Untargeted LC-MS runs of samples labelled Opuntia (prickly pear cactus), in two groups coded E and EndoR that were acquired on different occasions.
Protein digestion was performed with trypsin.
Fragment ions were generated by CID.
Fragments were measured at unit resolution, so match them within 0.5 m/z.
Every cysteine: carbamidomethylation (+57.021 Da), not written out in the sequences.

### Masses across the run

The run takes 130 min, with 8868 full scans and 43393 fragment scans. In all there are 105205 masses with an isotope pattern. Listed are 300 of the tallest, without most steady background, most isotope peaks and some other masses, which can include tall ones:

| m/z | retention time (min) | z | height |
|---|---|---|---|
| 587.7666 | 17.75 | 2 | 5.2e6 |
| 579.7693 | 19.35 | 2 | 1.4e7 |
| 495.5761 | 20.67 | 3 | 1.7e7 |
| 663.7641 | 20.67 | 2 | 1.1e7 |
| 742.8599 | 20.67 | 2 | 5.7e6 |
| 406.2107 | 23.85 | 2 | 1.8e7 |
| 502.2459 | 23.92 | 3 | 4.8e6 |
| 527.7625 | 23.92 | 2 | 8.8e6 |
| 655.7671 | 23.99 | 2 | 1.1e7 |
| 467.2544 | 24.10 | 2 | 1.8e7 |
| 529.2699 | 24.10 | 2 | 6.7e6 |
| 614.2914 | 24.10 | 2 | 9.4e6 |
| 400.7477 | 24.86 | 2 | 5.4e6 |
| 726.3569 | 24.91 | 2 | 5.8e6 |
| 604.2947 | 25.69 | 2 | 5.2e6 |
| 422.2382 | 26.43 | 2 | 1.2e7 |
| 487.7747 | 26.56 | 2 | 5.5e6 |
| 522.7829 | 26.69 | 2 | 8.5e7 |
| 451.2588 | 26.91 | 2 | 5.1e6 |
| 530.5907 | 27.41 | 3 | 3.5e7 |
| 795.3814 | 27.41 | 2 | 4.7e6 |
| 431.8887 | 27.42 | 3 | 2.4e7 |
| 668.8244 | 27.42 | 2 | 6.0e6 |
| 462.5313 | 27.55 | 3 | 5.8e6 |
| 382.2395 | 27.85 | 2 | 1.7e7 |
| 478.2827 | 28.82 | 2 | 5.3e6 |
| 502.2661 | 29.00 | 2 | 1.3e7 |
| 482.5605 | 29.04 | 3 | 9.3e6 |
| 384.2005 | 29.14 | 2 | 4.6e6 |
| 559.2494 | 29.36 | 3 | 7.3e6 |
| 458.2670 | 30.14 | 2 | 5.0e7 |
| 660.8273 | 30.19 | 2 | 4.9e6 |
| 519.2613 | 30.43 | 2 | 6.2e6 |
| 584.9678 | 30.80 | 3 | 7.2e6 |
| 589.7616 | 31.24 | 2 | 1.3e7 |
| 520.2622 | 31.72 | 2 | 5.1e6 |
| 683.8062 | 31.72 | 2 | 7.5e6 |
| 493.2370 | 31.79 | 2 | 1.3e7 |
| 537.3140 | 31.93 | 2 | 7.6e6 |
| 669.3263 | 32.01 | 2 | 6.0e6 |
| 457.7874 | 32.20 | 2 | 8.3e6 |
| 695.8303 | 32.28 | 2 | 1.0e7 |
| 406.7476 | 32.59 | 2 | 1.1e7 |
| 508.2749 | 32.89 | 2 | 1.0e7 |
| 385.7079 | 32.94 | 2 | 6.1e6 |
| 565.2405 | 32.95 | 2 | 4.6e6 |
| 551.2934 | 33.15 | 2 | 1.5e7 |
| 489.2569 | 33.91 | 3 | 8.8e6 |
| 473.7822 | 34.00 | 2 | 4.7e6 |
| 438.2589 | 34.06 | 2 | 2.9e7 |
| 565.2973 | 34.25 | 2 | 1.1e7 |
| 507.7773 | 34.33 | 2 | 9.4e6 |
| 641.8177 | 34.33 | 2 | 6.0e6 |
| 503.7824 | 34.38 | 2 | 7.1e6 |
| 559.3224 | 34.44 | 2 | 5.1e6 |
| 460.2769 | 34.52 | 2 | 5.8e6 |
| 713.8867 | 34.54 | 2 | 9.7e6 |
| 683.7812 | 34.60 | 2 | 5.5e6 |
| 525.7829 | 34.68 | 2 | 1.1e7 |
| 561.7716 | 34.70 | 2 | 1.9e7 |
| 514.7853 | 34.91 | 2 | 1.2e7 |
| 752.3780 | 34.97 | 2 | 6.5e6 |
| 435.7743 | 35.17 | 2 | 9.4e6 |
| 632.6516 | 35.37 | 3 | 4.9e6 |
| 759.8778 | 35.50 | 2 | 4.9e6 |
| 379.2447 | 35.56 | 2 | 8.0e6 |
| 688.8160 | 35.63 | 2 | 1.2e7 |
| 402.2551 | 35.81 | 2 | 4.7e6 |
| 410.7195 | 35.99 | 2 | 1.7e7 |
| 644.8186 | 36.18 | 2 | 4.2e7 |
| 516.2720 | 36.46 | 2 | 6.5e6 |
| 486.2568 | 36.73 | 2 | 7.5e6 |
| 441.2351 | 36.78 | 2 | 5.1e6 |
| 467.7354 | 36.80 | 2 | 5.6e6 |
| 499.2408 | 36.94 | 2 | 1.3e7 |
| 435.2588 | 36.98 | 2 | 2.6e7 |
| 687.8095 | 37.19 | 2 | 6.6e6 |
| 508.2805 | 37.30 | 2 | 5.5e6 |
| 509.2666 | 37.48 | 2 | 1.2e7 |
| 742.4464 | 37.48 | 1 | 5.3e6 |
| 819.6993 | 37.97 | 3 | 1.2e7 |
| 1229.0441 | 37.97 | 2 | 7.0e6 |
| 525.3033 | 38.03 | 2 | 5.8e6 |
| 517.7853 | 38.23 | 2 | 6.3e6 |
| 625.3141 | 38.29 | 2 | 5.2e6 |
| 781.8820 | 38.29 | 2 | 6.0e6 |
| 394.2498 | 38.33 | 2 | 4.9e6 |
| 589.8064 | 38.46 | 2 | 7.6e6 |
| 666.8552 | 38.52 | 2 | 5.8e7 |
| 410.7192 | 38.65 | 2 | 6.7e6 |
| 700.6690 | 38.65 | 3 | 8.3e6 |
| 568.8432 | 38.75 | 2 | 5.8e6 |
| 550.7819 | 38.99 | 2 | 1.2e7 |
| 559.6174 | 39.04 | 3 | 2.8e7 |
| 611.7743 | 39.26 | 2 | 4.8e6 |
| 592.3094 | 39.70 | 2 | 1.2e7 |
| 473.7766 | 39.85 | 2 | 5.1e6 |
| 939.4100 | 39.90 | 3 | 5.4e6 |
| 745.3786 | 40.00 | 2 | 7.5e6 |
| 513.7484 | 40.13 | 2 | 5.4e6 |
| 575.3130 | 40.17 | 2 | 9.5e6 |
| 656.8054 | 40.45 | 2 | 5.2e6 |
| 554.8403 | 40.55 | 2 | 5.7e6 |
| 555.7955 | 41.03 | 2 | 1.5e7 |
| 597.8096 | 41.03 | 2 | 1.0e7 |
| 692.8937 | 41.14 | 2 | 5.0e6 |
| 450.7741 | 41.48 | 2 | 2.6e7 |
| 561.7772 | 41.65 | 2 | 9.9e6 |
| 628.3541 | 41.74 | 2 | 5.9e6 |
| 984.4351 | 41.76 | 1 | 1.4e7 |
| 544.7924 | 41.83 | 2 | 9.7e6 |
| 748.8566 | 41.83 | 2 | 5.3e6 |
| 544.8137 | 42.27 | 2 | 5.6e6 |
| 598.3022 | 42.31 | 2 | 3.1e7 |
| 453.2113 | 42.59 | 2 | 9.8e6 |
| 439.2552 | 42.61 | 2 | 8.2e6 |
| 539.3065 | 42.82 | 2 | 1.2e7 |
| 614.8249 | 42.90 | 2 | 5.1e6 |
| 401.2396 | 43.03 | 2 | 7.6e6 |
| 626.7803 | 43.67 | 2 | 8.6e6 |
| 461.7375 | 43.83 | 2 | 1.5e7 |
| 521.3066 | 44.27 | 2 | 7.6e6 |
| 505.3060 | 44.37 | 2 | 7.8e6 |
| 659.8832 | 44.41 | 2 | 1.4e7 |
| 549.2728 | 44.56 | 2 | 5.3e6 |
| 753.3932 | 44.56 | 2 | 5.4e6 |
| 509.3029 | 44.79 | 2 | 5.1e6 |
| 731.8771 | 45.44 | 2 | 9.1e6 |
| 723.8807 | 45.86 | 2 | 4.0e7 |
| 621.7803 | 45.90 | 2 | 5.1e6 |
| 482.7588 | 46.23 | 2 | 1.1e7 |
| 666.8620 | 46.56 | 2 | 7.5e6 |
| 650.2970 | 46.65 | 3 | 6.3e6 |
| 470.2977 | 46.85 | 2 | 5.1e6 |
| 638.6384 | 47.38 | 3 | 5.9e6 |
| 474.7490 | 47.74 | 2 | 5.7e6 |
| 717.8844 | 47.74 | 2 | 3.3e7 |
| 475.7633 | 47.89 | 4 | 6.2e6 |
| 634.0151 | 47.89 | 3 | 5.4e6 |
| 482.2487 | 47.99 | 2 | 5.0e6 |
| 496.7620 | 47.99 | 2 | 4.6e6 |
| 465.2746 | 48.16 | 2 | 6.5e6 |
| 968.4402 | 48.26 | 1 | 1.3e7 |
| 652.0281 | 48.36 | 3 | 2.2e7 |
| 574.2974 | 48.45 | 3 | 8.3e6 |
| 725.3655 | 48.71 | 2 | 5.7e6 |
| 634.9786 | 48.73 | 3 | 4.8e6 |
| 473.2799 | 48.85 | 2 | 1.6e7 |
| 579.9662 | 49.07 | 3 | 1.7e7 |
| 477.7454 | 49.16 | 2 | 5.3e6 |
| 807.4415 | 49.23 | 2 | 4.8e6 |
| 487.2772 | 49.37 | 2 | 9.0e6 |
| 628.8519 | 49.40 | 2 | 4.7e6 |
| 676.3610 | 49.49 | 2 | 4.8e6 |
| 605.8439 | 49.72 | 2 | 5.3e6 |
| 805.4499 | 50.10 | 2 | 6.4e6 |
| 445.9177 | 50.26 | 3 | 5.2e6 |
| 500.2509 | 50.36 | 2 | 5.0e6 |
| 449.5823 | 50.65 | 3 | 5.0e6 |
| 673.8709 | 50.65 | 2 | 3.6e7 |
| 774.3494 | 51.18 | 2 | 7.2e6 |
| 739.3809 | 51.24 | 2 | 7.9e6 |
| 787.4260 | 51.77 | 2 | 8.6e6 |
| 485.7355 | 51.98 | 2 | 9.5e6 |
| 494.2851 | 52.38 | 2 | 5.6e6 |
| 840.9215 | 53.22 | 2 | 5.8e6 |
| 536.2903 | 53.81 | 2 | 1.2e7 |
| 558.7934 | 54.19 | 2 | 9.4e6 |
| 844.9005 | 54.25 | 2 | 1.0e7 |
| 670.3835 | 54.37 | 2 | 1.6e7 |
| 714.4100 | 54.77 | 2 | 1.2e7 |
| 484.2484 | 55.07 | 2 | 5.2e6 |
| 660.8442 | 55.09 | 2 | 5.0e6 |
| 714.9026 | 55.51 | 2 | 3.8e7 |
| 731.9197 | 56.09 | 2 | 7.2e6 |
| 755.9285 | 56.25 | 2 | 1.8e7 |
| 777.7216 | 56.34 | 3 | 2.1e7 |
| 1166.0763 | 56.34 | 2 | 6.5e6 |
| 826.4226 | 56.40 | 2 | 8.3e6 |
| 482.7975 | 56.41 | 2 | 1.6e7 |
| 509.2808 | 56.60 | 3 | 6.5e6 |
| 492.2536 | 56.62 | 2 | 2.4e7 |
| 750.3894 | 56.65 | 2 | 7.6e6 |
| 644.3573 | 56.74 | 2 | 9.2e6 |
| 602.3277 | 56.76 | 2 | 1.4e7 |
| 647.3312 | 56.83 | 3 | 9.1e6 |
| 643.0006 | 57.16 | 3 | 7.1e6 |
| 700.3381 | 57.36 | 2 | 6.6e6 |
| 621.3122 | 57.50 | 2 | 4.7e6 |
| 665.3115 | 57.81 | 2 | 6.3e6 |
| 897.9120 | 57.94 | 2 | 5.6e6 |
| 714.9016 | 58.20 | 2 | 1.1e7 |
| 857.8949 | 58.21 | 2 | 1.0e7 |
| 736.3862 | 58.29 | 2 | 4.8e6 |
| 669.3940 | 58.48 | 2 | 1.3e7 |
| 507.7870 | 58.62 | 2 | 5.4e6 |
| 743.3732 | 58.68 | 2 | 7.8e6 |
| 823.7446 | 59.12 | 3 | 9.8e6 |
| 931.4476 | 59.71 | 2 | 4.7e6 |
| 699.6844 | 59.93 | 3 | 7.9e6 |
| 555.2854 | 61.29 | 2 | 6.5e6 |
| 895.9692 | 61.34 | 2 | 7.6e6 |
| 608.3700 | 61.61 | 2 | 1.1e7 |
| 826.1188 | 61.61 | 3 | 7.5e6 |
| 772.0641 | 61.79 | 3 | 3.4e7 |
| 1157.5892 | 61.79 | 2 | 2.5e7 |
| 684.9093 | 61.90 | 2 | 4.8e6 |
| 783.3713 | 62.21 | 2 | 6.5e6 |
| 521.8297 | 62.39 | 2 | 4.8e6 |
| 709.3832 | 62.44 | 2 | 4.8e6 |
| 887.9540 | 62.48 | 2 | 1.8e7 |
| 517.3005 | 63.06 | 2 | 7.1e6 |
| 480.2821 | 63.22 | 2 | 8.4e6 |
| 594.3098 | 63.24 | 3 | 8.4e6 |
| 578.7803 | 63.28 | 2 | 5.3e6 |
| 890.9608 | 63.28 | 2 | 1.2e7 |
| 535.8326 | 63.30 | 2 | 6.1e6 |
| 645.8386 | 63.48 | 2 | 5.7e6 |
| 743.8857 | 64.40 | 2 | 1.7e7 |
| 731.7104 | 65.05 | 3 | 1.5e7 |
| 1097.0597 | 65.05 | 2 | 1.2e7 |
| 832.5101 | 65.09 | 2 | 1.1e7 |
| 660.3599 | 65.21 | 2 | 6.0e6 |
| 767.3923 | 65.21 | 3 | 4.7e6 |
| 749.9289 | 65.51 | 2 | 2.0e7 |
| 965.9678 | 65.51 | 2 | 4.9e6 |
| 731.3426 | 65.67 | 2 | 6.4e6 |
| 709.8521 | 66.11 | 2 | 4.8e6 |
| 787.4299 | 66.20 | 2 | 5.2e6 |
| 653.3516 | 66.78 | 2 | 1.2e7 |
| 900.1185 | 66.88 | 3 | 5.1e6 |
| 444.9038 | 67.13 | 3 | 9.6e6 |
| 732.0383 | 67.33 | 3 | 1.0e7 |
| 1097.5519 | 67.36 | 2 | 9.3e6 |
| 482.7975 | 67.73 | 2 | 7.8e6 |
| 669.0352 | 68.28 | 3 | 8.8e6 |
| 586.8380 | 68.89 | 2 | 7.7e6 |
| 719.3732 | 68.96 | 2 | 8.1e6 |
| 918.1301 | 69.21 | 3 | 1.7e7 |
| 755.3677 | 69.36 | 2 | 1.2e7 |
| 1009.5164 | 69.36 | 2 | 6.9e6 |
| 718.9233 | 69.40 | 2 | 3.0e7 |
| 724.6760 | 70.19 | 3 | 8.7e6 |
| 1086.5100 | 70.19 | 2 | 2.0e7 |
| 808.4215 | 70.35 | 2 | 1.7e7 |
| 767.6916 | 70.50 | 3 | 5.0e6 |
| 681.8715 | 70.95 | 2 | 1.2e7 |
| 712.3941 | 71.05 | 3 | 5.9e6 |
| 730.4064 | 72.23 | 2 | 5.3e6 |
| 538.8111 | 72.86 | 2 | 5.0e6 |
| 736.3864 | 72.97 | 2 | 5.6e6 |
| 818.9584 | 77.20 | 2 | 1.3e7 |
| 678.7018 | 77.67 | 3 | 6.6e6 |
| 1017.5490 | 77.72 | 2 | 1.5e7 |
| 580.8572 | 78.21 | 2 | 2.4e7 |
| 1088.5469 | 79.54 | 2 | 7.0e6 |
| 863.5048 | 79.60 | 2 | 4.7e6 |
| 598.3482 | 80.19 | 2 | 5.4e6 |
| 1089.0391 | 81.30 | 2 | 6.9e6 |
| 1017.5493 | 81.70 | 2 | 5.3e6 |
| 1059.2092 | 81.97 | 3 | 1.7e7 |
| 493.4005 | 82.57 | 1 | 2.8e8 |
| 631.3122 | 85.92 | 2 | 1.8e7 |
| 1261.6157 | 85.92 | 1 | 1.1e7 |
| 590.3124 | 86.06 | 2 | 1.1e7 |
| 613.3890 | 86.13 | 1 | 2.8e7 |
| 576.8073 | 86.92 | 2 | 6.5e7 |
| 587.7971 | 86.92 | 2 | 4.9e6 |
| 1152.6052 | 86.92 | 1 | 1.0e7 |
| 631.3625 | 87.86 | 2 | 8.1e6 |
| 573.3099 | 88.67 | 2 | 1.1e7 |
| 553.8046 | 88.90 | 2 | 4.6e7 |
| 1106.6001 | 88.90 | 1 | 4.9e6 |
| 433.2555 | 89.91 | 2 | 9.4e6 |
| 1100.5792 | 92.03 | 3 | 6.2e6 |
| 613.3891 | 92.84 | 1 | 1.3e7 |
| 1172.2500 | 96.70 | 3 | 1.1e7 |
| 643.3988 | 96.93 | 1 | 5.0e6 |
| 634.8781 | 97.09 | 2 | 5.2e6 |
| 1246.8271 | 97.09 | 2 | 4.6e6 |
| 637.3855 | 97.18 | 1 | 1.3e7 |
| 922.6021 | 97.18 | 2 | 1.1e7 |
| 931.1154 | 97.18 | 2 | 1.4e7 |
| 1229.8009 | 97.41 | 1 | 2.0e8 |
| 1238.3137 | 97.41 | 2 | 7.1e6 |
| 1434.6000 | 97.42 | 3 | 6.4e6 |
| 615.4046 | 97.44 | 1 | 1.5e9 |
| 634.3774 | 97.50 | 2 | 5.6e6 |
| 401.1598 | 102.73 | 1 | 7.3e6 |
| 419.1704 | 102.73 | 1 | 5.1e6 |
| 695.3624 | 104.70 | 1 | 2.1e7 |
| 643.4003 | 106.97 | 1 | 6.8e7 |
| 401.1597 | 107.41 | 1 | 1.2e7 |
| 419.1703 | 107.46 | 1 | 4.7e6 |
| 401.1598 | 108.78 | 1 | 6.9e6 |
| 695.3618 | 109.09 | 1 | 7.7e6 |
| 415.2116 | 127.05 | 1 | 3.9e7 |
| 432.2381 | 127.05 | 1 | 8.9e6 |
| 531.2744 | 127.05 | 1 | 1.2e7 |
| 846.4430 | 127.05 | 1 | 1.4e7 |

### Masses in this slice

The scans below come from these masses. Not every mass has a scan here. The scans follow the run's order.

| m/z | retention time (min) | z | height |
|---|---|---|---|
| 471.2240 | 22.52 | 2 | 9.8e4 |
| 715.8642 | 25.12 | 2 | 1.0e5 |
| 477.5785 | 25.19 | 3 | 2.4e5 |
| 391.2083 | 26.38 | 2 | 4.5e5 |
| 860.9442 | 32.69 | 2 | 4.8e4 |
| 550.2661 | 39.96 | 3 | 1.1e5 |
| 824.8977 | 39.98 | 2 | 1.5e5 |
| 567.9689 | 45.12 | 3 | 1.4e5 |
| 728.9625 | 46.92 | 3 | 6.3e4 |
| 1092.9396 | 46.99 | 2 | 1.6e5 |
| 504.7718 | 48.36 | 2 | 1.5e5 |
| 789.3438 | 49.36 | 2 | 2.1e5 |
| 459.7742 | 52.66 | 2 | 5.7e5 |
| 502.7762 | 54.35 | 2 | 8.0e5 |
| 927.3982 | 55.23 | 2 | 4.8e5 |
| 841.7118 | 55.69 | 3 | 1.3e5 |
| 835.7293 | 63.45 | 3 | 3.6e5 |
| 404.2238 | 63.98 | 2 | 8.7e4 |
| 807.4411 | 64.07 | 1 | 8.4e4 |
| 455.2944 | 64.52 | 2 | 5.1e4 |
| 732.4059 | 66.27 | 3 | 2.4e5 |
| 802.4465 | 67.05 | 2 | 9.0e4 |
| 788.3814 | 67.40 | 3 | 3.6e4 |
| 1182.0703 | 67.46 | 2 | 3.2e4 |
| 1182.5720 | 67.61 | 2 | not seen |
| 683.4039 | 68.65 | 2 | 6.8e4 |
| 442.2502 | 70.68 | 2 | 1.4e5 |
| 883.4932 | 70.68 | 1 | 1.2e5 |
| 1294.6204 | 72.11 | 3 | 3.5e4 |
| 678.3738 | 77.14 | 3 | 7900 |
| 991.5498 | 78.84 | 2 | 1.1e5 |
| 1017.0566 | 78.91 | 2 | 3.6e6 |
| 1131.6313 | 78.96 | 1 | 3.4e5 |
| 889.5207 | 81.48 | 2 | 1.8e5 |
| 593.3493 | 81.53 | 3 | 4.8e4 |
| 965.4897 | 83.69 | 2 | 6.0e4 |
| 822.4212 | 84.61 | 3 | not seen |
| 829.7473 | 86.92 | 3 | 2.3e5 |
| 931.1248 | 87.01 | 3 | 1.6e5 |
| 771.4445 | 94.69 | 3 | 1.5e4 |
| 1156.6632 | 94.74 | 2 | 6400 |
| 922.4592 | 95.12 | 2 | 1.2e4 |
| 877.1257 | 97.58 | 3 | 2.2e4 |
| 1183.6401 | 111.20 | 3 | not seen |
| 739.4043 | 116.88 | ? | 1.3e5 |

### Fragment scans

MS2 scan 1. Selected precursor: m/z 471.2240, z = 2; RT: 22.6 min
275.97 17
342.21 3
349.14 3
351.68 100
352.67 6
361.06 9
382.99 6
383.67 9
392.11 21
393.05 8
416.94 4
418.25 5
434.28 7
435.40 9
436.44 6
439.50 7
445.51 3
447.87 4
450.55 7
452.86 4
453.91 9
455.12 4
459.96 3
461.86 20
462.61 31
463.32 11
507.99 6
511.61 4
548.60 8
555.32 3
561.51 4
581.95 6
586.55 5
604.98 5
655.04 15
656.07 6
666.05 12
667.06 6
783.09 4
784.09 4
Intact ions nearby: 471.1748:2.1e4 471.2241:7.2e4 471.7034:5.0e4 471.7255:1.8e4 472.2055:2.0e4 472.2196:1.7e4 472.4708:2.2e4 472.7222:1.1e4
Possible identities:
- ASQFDM[Oxidation]VK	fair
Fragment annotation: 507.99 is y4; 655.04 is y5; 783.09 is y6; 392.11 is y6++; 435.40 is y7++; 416.94 is b4-NH3; 461.86 is parent-H2O++; 656.07 is y5 isotope

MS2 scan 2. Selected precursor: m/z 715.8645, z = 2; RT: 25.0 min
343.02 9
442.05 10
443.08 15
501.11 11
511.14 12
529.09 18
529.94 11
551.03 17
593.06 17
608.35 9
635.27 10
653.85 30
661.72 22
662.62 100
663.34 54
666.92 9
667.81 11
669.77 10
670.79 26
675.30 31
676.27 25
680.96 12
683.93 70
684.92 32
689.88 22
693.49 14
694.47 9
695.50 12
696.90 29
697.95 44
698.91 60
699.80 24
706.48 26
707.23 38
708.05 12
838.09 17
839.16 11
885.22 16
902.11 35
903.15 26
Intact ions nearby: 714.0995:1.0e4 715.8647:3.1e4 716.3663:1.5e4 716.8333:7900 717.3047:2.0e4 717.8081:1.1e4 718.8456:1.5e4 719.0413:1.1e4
Possible identities:
- KVEATPPDGM[Oxidation]ELK	good
Fragment annotation: 593.06 is y5; 902.11 is y8; 529.09 is b5; 838.09 is b8; 885.22 is y8-NH3; 511.14 is b5-H2O; 501.11 is a5; 839.16 is b8 isotope; 903.15 is y8 isotope

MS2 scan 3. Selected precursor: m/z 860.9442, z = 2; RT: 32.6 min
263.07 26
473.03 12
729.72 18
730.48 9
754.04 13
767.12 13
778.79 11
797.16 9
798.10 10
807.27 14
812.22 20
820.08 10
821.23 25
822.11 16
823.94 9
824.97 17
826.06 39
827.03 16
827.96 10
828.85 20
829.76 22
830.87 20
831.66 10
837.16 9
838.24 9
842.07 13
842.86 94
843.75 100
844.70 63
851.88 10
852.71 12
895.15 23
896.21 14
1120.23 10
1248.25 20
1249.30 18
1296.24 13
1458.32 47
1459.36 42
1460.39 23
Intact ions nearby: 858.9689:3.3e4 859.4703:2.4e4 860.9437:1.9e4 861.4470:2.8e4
Possible identities:
- RGGATPVQQPQQPIPM[Oxidation]	fair
Fragment annotation: 263.07 is y2; 473.03 is y4; 826.06 is y7; 767.12 is b8; 895.15 is b9; 1120.23 is b11; 1248.25 is b12; 1458.32 is b14; 729.72 is b14++; 851.88 is parent-H2O++; 827.03 is y7 isotope; 896.21 is b9 isotope; 1249.30 is b12 isotope; 1459.36 is b14 isotope

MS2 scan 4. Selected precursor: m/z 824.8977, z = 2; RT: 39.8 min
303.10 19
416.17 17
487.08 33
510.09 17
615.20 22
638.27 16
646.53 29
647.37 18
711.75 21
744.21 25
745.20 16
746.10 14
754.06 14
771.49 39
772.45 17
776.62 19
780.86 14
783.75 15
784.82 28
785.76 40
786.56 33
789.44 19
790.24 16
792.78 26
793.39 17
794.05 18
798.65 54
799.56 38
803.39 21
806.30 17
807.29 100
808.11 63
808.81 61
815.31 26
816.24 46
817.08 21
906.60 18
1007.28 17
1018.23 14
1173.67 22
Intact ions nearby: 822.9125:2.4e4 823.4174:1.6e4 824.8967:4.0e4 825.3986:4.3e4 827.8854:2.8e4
Possible identities:
- ILEEM[Oxidation]DSAEQALQR	firm
Fragment annotation: 303.10 is y2; 416.17 is y3; 487.08 is y4; 615.20 is y5; 744.21 is y6; 815.31 is y7; 711.75 is y12++; 745.20 is y6 isotope

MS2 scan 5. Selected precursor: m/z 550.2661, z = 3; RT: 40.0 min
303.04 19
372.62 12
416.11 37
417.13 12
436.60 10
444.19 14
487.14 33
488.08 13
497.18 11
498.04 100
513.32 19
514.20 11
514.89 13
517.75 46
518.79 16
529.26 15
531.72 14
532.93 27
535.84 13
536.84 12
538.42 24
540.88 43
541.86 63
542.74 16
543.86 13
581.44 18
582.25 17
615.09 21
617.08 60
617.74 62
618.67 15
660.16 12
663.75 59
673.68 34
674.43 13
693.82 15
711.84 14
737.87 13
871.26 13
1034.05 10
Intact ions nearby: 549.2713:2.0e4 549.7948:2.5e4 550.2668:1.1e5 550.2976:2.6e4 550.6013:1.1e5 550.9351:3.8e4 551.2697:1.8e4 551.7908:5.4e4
The same neutral mass as scan 4, at another charge and at about the same time. Recurring here: that scan's y2, y3, y4, y5 and y12++.
Possible identities:
- ILEEM[Oxidation]DSAEQALQR	good
Fragment annotation: 303.04 is y2; 416.11 is y3; 487.14 is y4; 615.09 is y5; 372.62 is y6++; 711.84 is y12++; 517.75 is b9++; 617.74 is b11++; 673.68 is b12++; 737.87 is b13++; 444.19 is b8-H2O++; 417.13 is y3 isotope; 488.08 is y4 isotope

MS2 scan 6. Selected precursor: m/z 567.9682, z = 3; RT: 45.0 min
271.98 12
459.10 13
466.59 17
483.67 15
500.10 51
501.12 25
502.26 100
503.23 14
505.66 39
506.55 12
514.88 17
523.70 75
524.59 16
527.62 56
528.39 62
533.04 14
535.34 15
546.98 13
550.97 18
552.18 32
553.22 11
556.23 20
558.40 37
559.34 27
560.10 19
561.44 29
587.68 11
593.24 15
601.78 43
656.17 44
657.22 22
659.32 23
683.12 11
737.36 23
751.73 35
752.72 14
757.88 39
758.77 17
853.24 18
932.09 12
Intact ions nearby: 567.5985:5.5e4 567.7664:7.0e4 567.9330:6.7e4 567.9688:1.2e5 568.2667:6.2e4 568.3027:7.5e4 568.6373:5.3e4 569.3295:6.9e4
Possible identities: unidentified

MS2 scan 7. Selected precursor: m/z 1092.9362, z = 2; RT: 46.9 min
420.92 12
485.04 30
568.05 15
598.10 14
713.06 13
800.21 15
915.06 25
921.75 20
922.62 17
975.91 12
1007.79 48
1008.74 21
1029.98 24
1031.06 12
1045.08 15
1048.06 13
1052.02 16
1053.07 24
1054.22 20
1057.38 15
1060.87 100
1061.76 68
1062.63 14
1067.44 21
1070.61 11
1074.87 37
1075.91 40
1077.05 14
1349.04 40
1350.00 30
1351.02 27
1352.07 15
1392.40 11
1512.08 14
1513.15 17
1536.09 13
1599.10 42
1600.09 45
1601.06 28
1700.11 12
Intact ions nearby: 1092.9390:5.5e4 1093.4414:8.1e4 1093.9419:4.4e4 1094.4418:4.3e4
Possible identities:
- GIGDGSVSYGM[Oxidation]DDSDDIYM[Oxidation]R	firm
Fragment annotation: 485.04 is y3; 598.10 is y4; 713.06 is y5; 915.06 is y7; 1029.98 is y8; 1349.04 is y11; 1512.08 is y12; 1599.10 is y13; 800.21 is y13++; 921.75 is y16++; 1007.79 is y18++; 568.05 is b7-H2O; 1031.06 is y8 isotope; 1350.00 is y11 isotope; 1513.15 is y12 isotope; 1600.09 is y13 isotope

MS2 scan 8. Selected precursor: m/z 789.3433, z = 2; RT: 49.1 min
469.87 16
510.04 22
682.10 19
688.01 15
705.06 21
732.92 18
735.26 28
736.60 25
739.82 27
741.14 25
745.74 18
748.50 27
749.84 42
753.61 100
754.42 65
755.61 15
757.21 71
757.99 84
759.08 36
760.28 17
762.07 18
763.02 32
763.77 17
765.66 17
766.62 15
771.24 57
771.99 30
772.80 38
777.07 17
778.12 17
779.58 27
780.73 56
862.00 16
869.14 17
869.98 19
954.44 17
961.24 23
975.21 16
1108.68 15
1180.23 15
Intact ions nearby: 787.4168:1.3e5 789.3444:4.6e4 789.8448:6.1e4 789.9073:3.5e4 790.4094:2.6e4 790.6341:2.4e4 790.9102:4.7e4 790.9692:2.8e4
Possible identities:
- APWDM[Oxidation]VEDDNEIK	firm
Fragment annotation: 961.24 is y8; 1108.68 is y9; 780.73 is parent-H2O++

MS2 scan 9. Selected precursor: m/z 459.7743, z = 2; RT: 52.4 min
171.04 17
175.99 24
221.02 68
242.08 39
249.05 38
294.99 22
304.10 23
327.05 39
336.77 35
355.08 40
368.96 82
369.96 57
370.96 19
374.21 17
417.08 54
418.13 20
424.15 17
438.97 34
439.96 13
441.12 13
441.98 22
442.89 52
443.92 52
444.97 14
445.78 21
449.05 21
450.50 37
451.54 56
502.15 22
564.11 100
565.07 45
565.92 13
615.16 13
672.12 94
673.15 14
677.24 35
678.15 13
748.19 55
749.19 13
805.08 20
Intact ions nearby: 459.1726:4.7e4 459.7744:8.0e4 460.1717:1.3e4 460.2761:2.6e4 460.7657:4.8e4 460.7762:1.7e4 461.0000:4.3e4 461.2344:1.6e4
Possible identities:
- GLAFLLER	speculative
Fragment annotation: 304.10 is y2; 417.08 is y3; 677.24 is y5; 748.19 is y6; 171.04 is b2; 242.08 is b3; 502.15 is b5; 615.16 is b6; 450.50 is parent-H2O++; 418.13 is y3 isotope; 678.15 is y5 isotope; 749.19 is y6 isotope

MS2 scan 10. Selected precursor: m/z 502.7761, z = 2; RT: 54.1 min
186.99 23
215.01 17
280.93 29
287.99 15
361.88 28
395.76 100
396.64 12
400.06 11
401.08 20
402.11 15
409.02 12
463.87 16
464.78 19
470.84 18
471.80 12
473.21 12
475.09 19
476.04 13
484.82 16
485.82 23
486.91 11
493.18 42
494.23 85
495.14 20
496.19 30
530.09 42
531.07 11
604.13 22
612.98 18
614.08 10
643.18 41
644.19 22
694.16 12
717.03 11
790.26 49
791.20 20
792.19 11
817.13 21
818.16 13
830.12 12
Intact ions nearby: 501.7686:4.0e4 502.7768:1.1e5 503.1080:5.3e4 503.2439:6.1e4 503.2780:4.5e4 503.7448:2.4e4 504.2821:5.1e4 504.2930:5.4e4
Possible identities:
- DVM[Oxidation]IELLR	firm
Fragment annotation: 287.99 is y2; 401.08 is y3; 530.09 is y4; 643.18 is y5; 790.26 is y6; 395.76 is y6++; 215.01 is b2; 361.88 is b3; 475.09 is b4; 604.13 is b5; 717.03 is b6; 830.12 is b7; 186.99 is a2; 531.07 is y4 isotope; 644.19 is y5 isotope; 791.20 is y6 isotope

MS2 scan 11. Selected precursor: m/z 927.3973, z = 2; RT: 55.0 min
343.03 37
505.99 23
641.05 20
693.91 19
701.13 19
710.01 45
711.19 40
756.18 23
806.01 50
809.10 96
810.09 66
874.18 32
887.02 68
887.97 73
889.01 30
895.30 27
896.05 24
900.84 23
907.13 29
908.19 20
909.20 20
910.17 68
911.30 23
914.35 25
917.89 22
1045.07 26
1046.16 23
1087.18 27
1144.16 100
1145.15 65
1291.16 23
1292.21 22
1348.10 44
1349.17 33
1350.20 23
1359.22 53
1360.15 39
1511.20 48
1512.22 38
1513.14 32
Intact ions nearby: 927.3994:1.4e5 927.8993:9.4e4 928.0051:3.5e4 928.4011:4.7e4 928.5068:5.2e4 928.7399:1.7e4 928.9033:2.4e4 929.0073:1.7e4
Possible identities:
- NEVYGFGYDPATDDYK	firm
Fragment annotation: 641.05 is y5; 809.10 is y7; 1087.18 is y9; 1144.16 is y10; 1291.16 is y11; 1348.10 is y12; 1511.20 is y13; 756.18 is y13++; 806.01 is y14++; 343.03 is b3; 505.99 is b4; 710.01 is b6; 1045.07 is b9; 693.91 is y6-H2O; 907.13 is y8-NH3; 908.19 is y8-NH3 isotope; 1145.15 is y10 isotope; 1292.21 is y11 isotope; 1349.17 is y12 isotope; 1512.22 is y13 isotope

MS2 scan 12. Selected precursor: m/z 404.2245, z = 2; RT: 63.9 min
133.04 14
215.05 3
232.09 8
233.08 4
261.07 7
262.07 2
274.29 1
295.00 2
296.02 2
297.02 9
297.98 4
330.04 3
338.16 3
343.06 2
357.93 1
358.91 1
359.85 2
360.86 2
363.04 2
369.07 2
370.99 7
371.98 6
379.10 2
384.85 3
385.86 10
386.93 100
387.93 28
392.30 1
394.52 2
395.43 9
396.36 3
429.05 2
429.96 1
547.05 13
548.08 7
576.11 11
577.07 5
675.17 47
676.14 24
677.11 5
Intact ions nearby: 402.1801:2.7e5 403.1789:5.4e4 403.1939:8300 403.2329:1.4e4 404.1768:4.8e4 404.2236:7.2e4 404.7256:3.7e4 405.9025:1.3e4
Possible identities:
- IFPAFVN	firm
Fragment annotation: 133.04 is y1; 232.09 is y2; 379.10 is y3; 547.05 is y5; 261.07 is b2; 576.11 is b5; 675.17 is b6; 215.05 is y2-NH3; 330.04 is a3; 395.43 is parent-H2O++; 577.07 is b5 isotope; 676.14 is b6 isotope

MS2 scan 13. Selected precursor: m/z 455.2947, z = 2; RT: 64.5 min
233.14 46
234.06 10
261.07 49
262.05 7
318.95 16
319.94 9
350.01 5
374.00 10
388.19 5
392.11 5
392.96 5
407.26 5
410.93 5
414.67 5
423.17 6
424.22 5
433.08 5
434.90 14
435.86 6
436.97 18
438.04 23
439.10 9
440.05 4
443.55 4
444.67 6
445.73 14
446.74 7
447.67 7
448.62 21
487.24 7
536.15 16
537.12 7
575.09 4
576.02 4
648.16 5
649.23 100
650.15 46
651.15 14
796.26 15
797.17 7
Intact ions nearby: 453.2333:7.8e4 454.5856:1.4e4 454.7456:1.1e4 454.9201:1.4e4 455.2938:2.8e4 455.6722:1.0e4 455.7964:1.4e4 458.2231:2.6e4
Possible identities:
- IFLIYIK	fair
Fragment annotation: 423.17 is y3; 536.15 is y4; 649.23 is y5; 796.26 is y6; 261.07 is b2; 374.00 is b3; 487.24 is b4; 233.14 is a2; 537.12 is y4 isotope; 797.17 is y6 isotope

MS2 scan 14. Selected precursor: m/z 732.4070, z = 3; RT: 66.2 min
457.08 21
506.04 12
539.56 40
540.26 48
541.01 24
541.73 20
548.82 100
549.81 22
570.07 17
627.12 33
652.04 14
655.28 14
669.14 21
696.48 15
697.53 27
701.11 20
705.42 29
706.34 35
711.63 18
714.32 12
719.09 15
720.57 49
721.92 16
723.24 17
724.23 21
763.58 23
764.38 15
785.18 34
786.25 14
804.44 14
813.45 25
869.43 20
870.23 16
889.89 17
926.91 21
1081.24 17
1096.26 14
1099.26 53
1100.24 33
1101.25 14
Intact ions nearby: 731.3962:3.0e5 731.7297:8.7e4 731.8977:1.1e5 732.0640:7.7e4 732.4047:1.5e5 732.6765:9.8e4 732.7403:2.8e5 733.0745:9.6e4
Possible identities:
- AVFM[Oxidation]VHLATIPITGTGINPAR	fair
Fragment annotation: 457.08 is y4; 570.07 is y5; 627.12 is y6; 785.18 is y8; 1096.26 is y11; 548.82 is y11++; 701.11 is b6; 1099.26 is b10; 655.28 is b12++; 706.34 is b13++; 813.45 is b16++; 926.91 is b18++; 804.44 is b16-H2O++; 1100.24 is b10 isotope

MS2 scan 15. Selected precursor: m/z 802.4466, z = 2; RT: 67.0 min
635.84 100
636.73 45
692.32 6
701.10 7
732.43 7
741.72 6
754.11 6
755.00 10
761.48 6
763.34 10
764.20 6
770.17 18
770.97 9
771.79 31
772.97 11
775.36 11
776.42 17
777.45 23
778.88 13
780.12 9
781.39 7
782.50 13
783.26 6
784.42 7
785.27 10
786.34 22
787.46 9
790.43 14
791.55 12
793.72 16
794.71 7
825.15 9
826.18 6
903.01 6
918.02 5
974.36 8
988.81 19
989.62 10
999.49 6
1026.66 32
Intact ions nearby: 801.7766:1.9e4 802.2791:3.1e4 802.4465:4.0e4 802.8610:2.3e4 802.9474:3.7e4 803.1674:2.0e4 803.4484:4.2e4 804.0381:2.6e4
Possible identities:
- YGLPGYQPVVLIER	tentative
Fragment annotation: 635.84 is y11++; 761.48 is b7-H2O; 793.72 is parent-H2O++

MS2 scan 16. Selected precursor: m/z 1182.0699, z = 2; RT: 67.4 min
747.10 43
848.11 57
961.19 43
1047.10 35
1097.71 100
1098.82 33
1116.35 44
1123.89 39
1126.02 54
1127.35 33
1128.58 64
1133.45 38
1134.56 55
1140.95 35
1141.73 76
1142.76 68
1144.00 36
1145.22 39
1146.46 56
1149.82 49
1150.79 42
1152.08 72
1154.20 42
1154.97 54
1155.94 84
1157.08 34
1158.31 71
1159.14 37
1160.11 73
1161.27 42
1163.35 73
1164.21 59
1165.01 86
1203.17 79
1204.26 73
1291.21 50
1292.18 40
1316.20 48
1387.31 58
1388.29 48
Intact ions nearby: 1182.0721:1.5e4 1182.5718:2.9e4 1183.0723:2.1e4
Possible identities:
- VLAM[Oxidation]ESEAEALNQLTGDELEGK	good
Fragment annotation: 747.10 is y7; 848.11 is y8; 961.19 is y9; 1203.17 is y11; 1316.20 is y12; 1387.31 is y13; 1047.10 is b10; 1160.11 is b11; 1161.27 is b11 isotope; 1204.26 is y11 isotope; 1388.29 is y13 isotope

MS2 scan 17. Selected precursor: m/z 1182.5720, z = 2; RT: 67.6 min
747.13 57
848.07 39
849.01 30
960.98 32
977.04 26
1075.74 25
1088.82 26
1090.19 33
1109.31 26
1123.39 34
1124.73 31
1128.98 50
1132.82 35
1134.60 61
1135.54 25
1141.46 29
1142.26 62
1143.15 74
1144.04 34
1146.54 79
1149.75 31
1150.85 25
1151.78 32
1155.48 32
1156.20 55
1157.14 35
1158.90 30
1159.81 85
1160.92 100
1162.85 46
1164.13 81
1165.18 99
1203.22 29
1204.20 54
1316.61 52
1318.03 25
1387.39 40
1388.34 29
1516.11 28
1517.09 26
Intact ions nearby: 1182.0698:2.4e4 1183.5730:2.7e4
Possible identities:
- VLAM[Oxidation]ESEAEALNQLTGDELEGK via the M+1 peak	good
Fragment annotation: 747.13 is y7; 848.07 is y8; 1203.22 is y11; 1316.61 is y12; 1387.39 is y13; 1075.74 is y20++; 1388.34 is y13 isotope

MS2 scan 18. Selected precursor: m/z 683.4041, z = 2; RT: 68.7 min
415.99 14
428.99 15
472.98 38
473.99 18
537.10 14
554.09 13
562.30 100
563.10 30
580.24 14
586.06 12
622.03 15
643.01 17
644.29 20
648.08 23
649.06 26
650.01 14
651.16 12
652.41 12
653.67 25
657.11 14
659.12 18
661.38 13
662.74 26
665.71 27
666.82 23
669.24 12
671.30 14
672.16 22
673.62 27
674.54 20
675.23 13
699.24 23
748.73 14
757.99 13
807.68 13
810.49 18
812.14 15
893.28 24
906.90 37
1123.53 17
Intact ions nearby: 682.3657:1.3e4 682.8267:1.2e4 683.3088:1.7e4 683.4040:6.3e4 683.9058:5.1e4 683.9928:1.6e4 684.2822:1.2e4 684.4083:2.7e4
Possible identities:
- EIPTLILIGPDGK	firm
Fragment annotation: 415.99 is y4; 472.98 is y5; 586.06 is y6; 699.24 is y7; 812.14 is y8; 1123.53 is y11; 562.30 is y11++; 554.09 is b5; 893.28 is b8; 649.06 is b6-H2O; 650.01 is b6-H2O isotope

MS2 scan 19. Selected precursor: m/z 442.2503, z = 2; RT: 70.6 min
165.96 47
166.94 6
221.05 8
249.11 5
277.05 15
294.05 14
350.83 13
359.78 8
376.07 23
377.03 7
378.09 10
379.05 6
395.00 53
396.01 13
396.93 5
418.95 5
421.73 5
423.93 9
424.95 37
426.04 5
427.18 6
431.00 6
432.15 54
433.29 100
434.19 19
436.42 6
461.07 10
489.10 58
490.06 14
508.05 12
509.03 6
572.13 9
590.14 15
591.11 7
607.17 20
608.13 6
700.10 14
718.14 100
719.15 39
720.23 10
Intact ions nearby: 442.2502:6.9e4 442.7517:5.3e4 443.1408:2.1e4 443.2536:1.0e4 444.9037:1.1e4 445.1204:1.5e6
Possible identities:
- IYVLTQF	firm
Fragment annotation: 165.96 is y1; 294.05 is y2; 395.00 is y3; 508.05 is y4; 607.17 is y5; 277.05 is b2; 376.07 is b3; 489.10 is b4; 718.14 is b6; 378.09 is y3-NH3; 572.13 is b5-H2O; 249.11 is a2; 590.14 is b5 or y5-NH3; 433.29 is parent-H2O++; 396.01 is y3 isotope; 608.13 is y5 isotope; 719.15 is b6 isotope

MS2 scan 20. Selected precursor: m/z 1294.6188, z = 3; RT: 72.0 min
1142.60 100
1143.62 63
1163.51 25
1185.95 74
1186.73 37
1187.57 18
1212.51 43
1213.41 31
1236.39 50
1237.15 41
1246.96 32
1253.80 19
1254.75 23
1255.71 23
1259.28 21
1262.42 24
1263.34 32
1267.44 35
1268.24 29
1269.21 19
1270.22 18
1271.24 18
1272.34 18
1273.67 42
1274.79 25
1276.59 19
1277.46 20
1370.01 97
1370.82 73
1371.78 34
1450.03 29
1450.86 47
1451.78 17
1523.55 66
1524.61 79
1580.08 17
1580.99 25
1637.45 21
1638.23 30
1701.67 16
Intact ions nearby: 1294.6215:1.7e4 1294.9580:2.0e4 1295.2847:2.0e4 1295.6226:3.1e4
Possible identities:
- FVFSGANIM[Oxidation]CPGLTSPGGALDEEVEAERPVAIM[Oxidation]AEGK	good
Fragment annotation: 1142.60 is y22++; 1185.95 is y23++; 1236.39 is y24++; 1370.01 is y27++; 1450.03 is y28++; 1523.55 is y29++; 1580.08 is y30++; 1637.45 is y31++; 1701.67 is y33++; 1524.61 is b29++

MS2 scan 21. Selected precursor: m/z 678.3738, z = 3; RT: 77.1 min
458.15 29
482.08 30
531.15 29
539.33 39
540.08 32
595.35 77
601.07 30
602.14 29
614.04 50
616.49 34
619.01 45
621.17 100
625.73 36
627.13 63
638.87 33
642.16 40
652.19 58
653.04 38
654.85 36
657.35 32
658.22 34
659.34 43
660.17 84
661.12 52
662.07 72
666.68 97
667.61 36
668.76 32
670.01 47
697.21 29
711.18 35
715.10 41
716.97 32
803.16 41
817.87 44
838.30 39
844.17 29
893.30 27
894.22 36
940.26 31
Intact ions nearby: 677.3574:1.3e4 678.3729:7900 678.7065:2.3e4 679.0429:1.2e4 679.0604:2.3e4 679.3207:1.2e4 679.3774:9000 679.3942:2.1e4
Possible identities:
- IGPTEPSPLAILENANGLAR	tentative
Fragment annotation: 844.17 is y8; 482.08 is b10++; 660.17 is b13++; 716.97 is b14++; 838.30 is b17++; 595.35 is b6 or b12++

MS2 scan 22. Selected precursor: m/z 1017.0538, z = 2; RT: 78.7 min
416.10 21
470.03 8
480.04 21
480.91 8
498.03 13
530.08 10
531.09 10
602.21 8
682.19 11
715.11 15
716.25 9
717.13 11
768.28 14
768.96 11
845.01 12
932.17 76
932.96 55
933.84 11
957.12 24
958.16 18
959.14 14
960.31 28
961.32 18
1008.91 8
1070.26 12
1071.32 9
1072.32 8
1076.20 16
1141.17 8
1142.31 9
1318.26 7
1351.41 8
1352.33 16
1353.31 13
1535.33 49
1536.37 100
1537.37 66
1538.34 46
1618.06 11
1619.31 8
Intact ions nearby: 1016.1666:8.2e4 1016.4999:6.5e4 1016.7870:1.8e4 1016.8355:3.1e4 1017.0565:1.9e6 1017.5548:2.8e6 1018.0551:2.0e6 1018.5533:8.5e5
Possible identities:
- IGPTEPSPLAILENANGLAR	firm
Fragment annotation: 416.10 is y4; 530.08 is y5; 715.11 is y7; 957.12 is y9; 1070.26 is y10; 1141.17 is y11; 1351.41 is y13; 768.28 is y15++; 932.17 is y18++; 960.31 is y19++; 498.03 is b5; 682.19 is b7; 1076.20 is b11; 1318.26 is b13; 480.04 is b5-H2O; 470.03 is a5; 1008.91 is parent-NH3++; 480.91 is b5-H2O isotope; 716.25 is y7 isotope; 958.16 is y9 isotope; 1071.32 is y10 isotope

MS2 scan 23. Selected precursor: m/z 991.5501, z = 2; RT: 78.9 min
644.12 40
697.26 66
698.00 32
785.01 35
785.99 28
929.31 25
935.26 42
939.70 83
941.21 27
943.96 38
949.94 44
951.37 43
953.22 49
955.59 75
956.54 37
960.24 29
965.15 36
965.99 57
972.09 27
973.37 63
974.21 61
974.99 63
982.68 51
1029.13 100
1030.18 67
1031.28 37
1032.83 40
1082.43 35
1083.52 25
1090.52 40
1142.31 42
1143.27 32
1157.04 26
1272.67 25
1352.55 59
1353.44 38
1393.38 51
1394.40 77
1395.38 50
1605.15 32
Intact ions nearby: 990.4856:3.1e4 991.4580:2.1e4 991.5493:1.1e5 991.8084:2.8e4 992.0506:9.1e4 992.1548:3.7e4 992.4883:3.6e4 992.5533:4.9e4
Possible identities:
- VIGDTSGPILGTNLGALLDR	good
Fragment annotation: 644.12 is y6; 972.09 is y9; 1029.13 is y10; 1142.31 is y11; 1352.55 is y13; 953.22 is b10; 935.26 is b10-H2O; 982.68 is parent-H2O++; 1030.18 is y10 isotope; 1143.27 is y11 isotope; 1353.44 is y13 isotope

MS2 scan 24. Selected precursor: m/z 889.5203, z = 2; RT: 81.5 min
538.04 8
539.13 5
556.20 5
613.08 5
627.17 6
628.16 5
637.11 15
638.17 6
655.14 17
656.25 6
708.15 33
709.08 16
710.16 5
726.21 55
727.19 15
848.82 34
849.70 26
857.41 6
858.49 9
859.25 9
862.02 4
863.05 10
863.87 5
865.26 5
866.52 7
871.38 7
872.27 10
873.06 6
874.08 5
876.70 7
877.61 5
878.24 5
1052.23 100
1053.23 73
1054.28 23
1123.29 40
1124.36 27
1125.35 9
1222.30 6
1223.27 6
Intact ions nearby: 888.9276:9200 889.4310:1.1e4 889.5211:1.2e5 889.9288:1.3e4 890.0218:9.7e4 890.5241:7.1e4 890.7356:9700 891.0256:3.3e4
Possible identities:
- TVLELVAPPQLVEELK	good
Fragment annotation: 858.49 is y7; 1052.23 is y9; 1123.29 is y10; 1222.30 is y11; 556.20 is b5; 655.14 is b6; 726.21 is b7; 538.04 is b5-H2O; 637.11 is b6-H2O; 708.15 is b7-H2O; 627.17 is a6; 638.17 is b6-H2O isotope; 656.25 is b6 isotope; 709.08 is b7-H2O isotope; 727.19 is b7 isotope; 1053.23 is y9 isotope; 1124.36 is y10 isotope; 1223.27 is y11 isotope

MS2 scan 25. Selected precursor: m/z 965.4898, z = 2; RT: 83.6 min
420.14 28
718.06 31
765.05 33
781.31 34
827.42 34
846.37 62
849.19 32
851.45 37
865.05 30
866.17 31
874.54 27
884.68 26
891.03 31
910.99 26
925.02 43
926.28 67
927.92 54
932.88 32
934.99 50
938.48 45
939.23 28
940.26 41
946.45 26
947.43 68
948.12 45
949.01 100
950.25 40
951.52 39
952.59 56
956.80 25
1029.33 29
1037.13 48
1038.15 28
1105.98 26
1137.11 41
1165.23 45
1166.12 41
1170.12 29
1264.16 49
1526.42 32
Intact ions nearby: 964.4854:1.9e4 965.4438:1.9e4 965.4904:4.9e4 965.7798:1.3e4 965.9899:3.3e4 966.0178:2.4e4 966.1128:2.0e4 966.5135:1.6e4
Possible identities:
- YLQNFVQATFNALSADK	good
Fragment annotation: 420.14 is y4; 718.06 is y7; 865.05 is y8; 1037.13 is y10; 1165.23 is y11; 1264.16 is y12; 827.42 is y15++; 765.05 is b6; 1038.15 is y10 isotope; 1166.12 is y11 isotope

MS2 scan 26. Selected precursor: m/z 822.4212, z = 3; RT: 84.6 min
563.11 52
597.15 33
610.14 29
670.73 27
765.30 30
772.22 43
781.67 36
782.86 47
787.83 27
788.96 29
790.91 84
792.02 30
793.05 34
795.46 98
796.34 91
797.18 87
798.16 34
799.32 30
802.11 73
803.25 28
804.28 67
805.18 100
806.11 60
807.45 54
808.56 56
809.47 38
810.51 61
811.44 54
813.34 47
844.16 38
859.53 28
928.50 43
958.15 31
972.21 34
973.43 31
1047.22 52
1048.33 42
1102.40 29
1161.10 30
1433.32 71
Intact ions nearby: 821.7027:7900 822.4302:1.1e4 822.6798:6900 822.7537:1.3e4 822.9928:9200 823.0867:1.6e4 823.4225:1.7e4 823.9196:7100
Possible identities:
- EILDM[Oxidation]LDHPFLPALYASFQTK	good
Fragment annotation: 610.14 is y5; 563.11 is y10++; 810.51 is y14++; 670.73 is b11++; 928.50 is b16++; 972.21 is b17++

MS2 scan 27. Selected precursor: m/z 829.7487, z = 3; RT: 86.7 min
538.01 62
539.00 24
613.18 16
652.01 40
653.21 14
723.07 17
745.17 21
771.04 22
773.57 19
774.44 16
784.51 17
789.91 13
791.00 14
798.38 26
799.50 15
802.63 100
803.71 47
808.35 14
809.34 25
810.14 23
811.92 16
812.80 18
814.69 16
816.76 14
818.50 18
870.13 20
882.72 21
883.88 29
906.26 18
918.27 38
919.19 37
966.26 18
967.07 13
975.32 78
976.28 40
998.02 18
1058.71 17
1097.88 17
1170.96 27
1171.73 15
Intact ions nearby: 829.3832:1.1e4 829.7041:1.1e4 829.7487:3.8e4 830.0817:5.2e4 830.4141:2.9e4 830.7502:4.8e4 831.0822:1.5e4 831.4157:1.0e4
Possible identities:
- SGLDPHTLLDVLDLGAM[Oxidation]ANPM[Oxidation]FK	good
Fragment annotation: 538.01 is y4; 652.01 is y5; 723.07 is y6; 870.13 is y7; 745.17 is b14++; 773.57 is b15++; 809.34 is b16++; 882.72 is b17++; 918.27 is b18++; 975.32 is b19++; 1170.96 is b22++; 966.26 is b19-H2O++; 539.00 is y4 isotope; 653.21 is y5 isotope

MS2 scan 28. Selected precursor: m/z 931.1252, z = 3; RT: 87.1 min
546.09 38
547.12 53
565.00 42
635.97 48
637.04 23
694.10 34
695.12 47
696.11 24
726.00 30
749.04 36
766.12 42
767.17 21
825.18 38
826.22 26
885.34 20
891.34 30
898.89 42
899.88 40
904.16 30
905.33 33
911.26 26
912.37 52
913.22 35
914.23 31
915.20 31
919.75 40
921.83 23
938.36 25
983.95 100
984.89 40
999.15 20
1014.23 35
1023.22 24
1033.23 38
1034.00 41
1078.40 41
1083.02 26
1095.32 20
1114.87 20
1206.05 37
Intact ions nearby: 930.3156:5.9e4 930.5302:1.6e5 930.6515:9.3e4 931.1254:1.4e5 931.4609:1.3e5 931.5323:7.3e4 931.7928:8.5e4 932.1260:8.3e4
Possible identities:
- LDLDGLVVIGGDDSNTNACLLAENFR	fair
- LDLDGIVVIGGDDSNTNACLLAENFR	speculative
Leucine and isoleucine cannot be told apart here.
Fragment annotation (best match): 565.00 is y4; 635.97 is y5; 749.04 is y6; 898.89 is y16++; 983.95 is y18++; 1033.23 is y19++; 1083.02 is y20++; 726.00 is b7; 825.18 is b8; 938.36 is b9; 885.34 is b18++; 1078.40 is b21++; 637.04 is y5 isotope; 826.22 is b8 isotope

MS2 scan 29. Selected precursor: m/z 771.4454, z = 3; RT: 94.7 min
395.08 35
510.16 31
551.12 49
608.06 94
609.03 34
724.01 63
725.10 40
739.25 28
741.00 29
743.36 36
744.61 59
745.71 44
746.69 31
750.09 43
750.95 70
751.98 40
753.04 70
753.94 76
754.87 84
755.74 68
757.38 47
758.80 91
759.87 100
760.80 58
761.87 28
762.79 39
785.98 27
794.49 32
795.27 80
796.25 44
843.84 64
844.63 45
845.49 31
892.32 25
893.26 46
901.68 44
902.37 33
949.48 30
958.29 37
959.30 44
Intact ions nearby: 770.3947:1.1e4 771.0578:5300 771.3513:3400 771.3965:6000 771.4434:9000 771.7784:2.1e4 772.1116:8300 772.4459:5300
Possible identities:
- GLLLLDVAPLSLGIETVGGVM[Oxidation]TK	good
Fragment annotation: 395.08 is y3; 551.12 is y5; 608.06 is y6; 901.68 is y18++; 958.29 is y19++; 510.16 is b5; 892.32 is b9; 753.04 is b15++; 959.30 is b20++; 785.98 is y16-H2O++; 949.48 is y19-H2O++; 795.27 is b8 or y16++; 609.03 is y6 isotope

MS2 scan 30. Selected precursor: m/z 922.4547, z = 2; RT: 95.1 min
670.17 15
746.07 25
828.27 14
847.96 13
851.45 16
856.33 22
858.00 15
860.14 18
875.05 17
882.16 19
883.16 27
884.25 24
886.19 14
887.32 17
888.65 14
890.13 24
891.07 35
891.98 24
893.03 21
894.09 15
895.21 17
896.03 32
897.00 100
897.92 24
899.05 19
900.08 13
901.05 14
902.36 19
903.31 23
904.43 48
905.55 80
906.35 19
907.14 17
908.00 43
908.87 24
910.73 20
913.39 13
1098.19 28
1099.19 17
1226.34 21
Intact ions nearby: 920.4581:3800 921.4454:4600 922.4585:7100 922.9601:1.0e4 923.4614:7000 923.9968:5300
Possible identities: unassigned

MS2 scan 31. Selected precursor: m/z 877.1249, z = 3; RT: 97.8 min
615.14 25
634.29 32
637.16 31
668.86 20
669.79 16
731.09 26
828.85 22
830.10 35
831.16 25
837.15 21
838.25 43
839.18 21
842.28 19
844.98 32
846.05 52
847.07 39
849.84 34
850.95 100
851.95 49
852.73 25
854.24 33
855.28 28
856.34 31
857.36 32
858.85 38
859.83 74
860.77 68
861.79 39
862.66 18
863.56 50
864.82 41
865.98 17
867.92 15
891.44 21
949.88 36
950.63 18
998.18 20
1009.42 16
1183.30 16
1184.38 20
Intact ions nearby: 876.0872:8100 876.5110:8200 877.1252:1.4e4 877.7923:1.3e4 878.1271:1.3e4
Possible identities:
- ILLLDEATSALDAGSESIVQEALDR	tentative
Fragment annotation: 949.88 is b19++; 1009.42 is b10-H2O; 891.44 is b18-H2O++

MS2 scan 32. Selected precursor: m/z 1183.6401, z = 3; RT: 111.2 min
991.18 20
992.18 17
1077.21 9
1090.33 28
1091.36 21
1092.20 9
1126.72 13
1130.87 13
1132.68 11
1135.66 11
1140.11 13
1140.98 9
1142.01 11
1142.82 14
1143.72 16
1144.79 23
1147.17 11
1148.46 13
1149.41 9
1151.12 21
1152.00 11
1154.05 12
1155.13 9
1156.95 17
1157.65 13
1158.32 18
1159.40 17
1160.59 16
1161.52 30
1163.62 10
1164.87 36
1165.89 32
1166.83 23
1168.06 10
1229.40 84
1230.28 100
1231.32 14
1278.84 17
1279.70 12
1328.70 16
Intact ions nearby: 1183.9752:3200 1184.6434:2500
Possible identities: no peptide assigned

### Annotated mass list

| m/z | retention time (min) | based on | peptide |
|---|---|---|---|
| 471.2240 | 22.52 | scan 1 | ASQFDM[Oxidation]VK (uncertain) |
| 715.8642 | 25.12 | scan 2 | KVEATPPDGM[Oxidation]ELK |
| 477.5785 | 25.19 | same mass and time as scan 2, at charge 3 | KVEATPPDGM[Oxidation]ELK |
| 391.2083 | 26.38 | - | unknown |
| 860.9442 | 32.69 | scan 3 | RGGATPVQQPQQPIPM[Oxidation] (uncertain) |
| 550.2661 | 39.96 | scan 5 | ILEEM[Oxidation]DSAEQALQR |
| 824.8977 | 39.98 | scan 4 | ILEEM[Oxidation]DSAEQALQR |
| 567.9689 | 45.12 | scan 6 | unknown |
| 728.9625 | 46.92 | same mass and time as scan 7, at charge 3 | GIGDGSVSYGM[Oxidation]DDSDDIYM[Oxidation]R |
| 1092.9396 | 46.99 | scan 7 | GIGDGSVSYGM[Oxidation]DDSDDIYM[Oxidation]R |
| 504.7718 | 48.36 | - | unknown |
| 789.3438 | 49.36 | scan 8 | APWDM[Oxidation]VEDDNEIK |
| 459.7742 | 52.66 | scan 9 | GLAFLLER (only a guess) |
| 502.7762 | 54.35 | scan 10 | DVM[Oxidation]IELLR |
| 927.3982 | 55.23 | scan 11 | NEVYGFGYDPATDDYK |
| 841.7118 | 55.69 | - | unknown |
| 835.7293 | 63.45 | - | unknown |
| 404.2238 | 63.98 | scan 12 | IFPAFVN |
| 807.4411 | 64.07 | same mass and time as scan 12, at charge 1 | IFPAFVN |
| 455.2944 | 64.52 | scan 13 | IFLIYIK (uncertain) |
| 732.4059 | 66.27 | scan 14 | AVFM[Oxidation]VHLATIPITGTGINPAR (uncertain) |
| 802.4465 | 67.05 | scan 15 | YGLPGYQPVVLIER (uncertain) |
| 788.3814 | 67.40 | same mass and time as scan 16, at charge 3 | VLAM[Oxidation]ESEAEALNQLTGDELEGK |
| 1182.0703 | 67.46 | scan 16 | VLAM[Oxidation]ESEAEALNQLTGDELEGK |
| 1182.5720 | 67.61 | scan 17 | VLAM[Oxidation]ESEAEALNQLTGDELEGK via the M+1 peak |
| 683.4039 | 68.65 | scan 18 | EIPTLILIGPDGK |
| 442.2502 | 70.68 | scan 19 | IYVLTQF |
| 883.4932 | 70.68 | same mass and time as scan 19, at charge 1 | IYVLTQF |
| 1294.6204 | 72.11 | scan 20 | FVFSGANIM[Oxidation]CPGLTSPGGALDEEVEAERPVAIM[Oxidation]AEGK |
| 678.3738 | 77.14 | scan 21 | IGPTEPSPLAILENANGLAR (uncertain) |
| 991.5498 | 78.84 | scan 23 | VIGDTSGPILGTNLGALLDR |
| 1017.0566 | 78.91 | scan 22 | IGPTEPSPLAILENANGLAR |
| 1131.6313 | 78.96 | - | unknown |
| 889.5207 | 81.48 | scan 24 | TVLELVAPPQLVEELK |
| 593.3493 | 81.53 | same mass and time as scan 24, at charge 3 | TVLELVAPPQLVEELK |
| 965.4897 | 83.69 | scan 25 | YLQNFVQATFNALSADK |
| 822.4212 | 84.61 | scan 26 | EILDM[Oxidation]LDHPFLPALYASFQTK |
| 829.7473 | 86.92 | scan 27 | SGLDPHTLLDVLDLGAM[Oxidation]ANPM[Oxidation]FK |
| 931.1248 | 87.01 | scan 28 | LDLDGLVVIGGDDSNTNACLLAENFR (I or L uncertain) |
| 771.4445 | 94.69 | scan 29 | GLLLLDVAPLSLGIETVGGVM[Oxidation]TK |
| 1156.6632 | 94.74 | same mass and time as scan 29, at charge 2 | GLLLLDVAPLSLGIETVGGVM[Oxidation]TK |
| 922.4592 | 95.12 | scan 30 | unknown |
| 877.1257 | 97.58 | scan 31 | ILLLDEATSALDAGSESIVQEALDR (uncertain) |
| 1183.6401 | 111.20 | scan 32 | unknown |
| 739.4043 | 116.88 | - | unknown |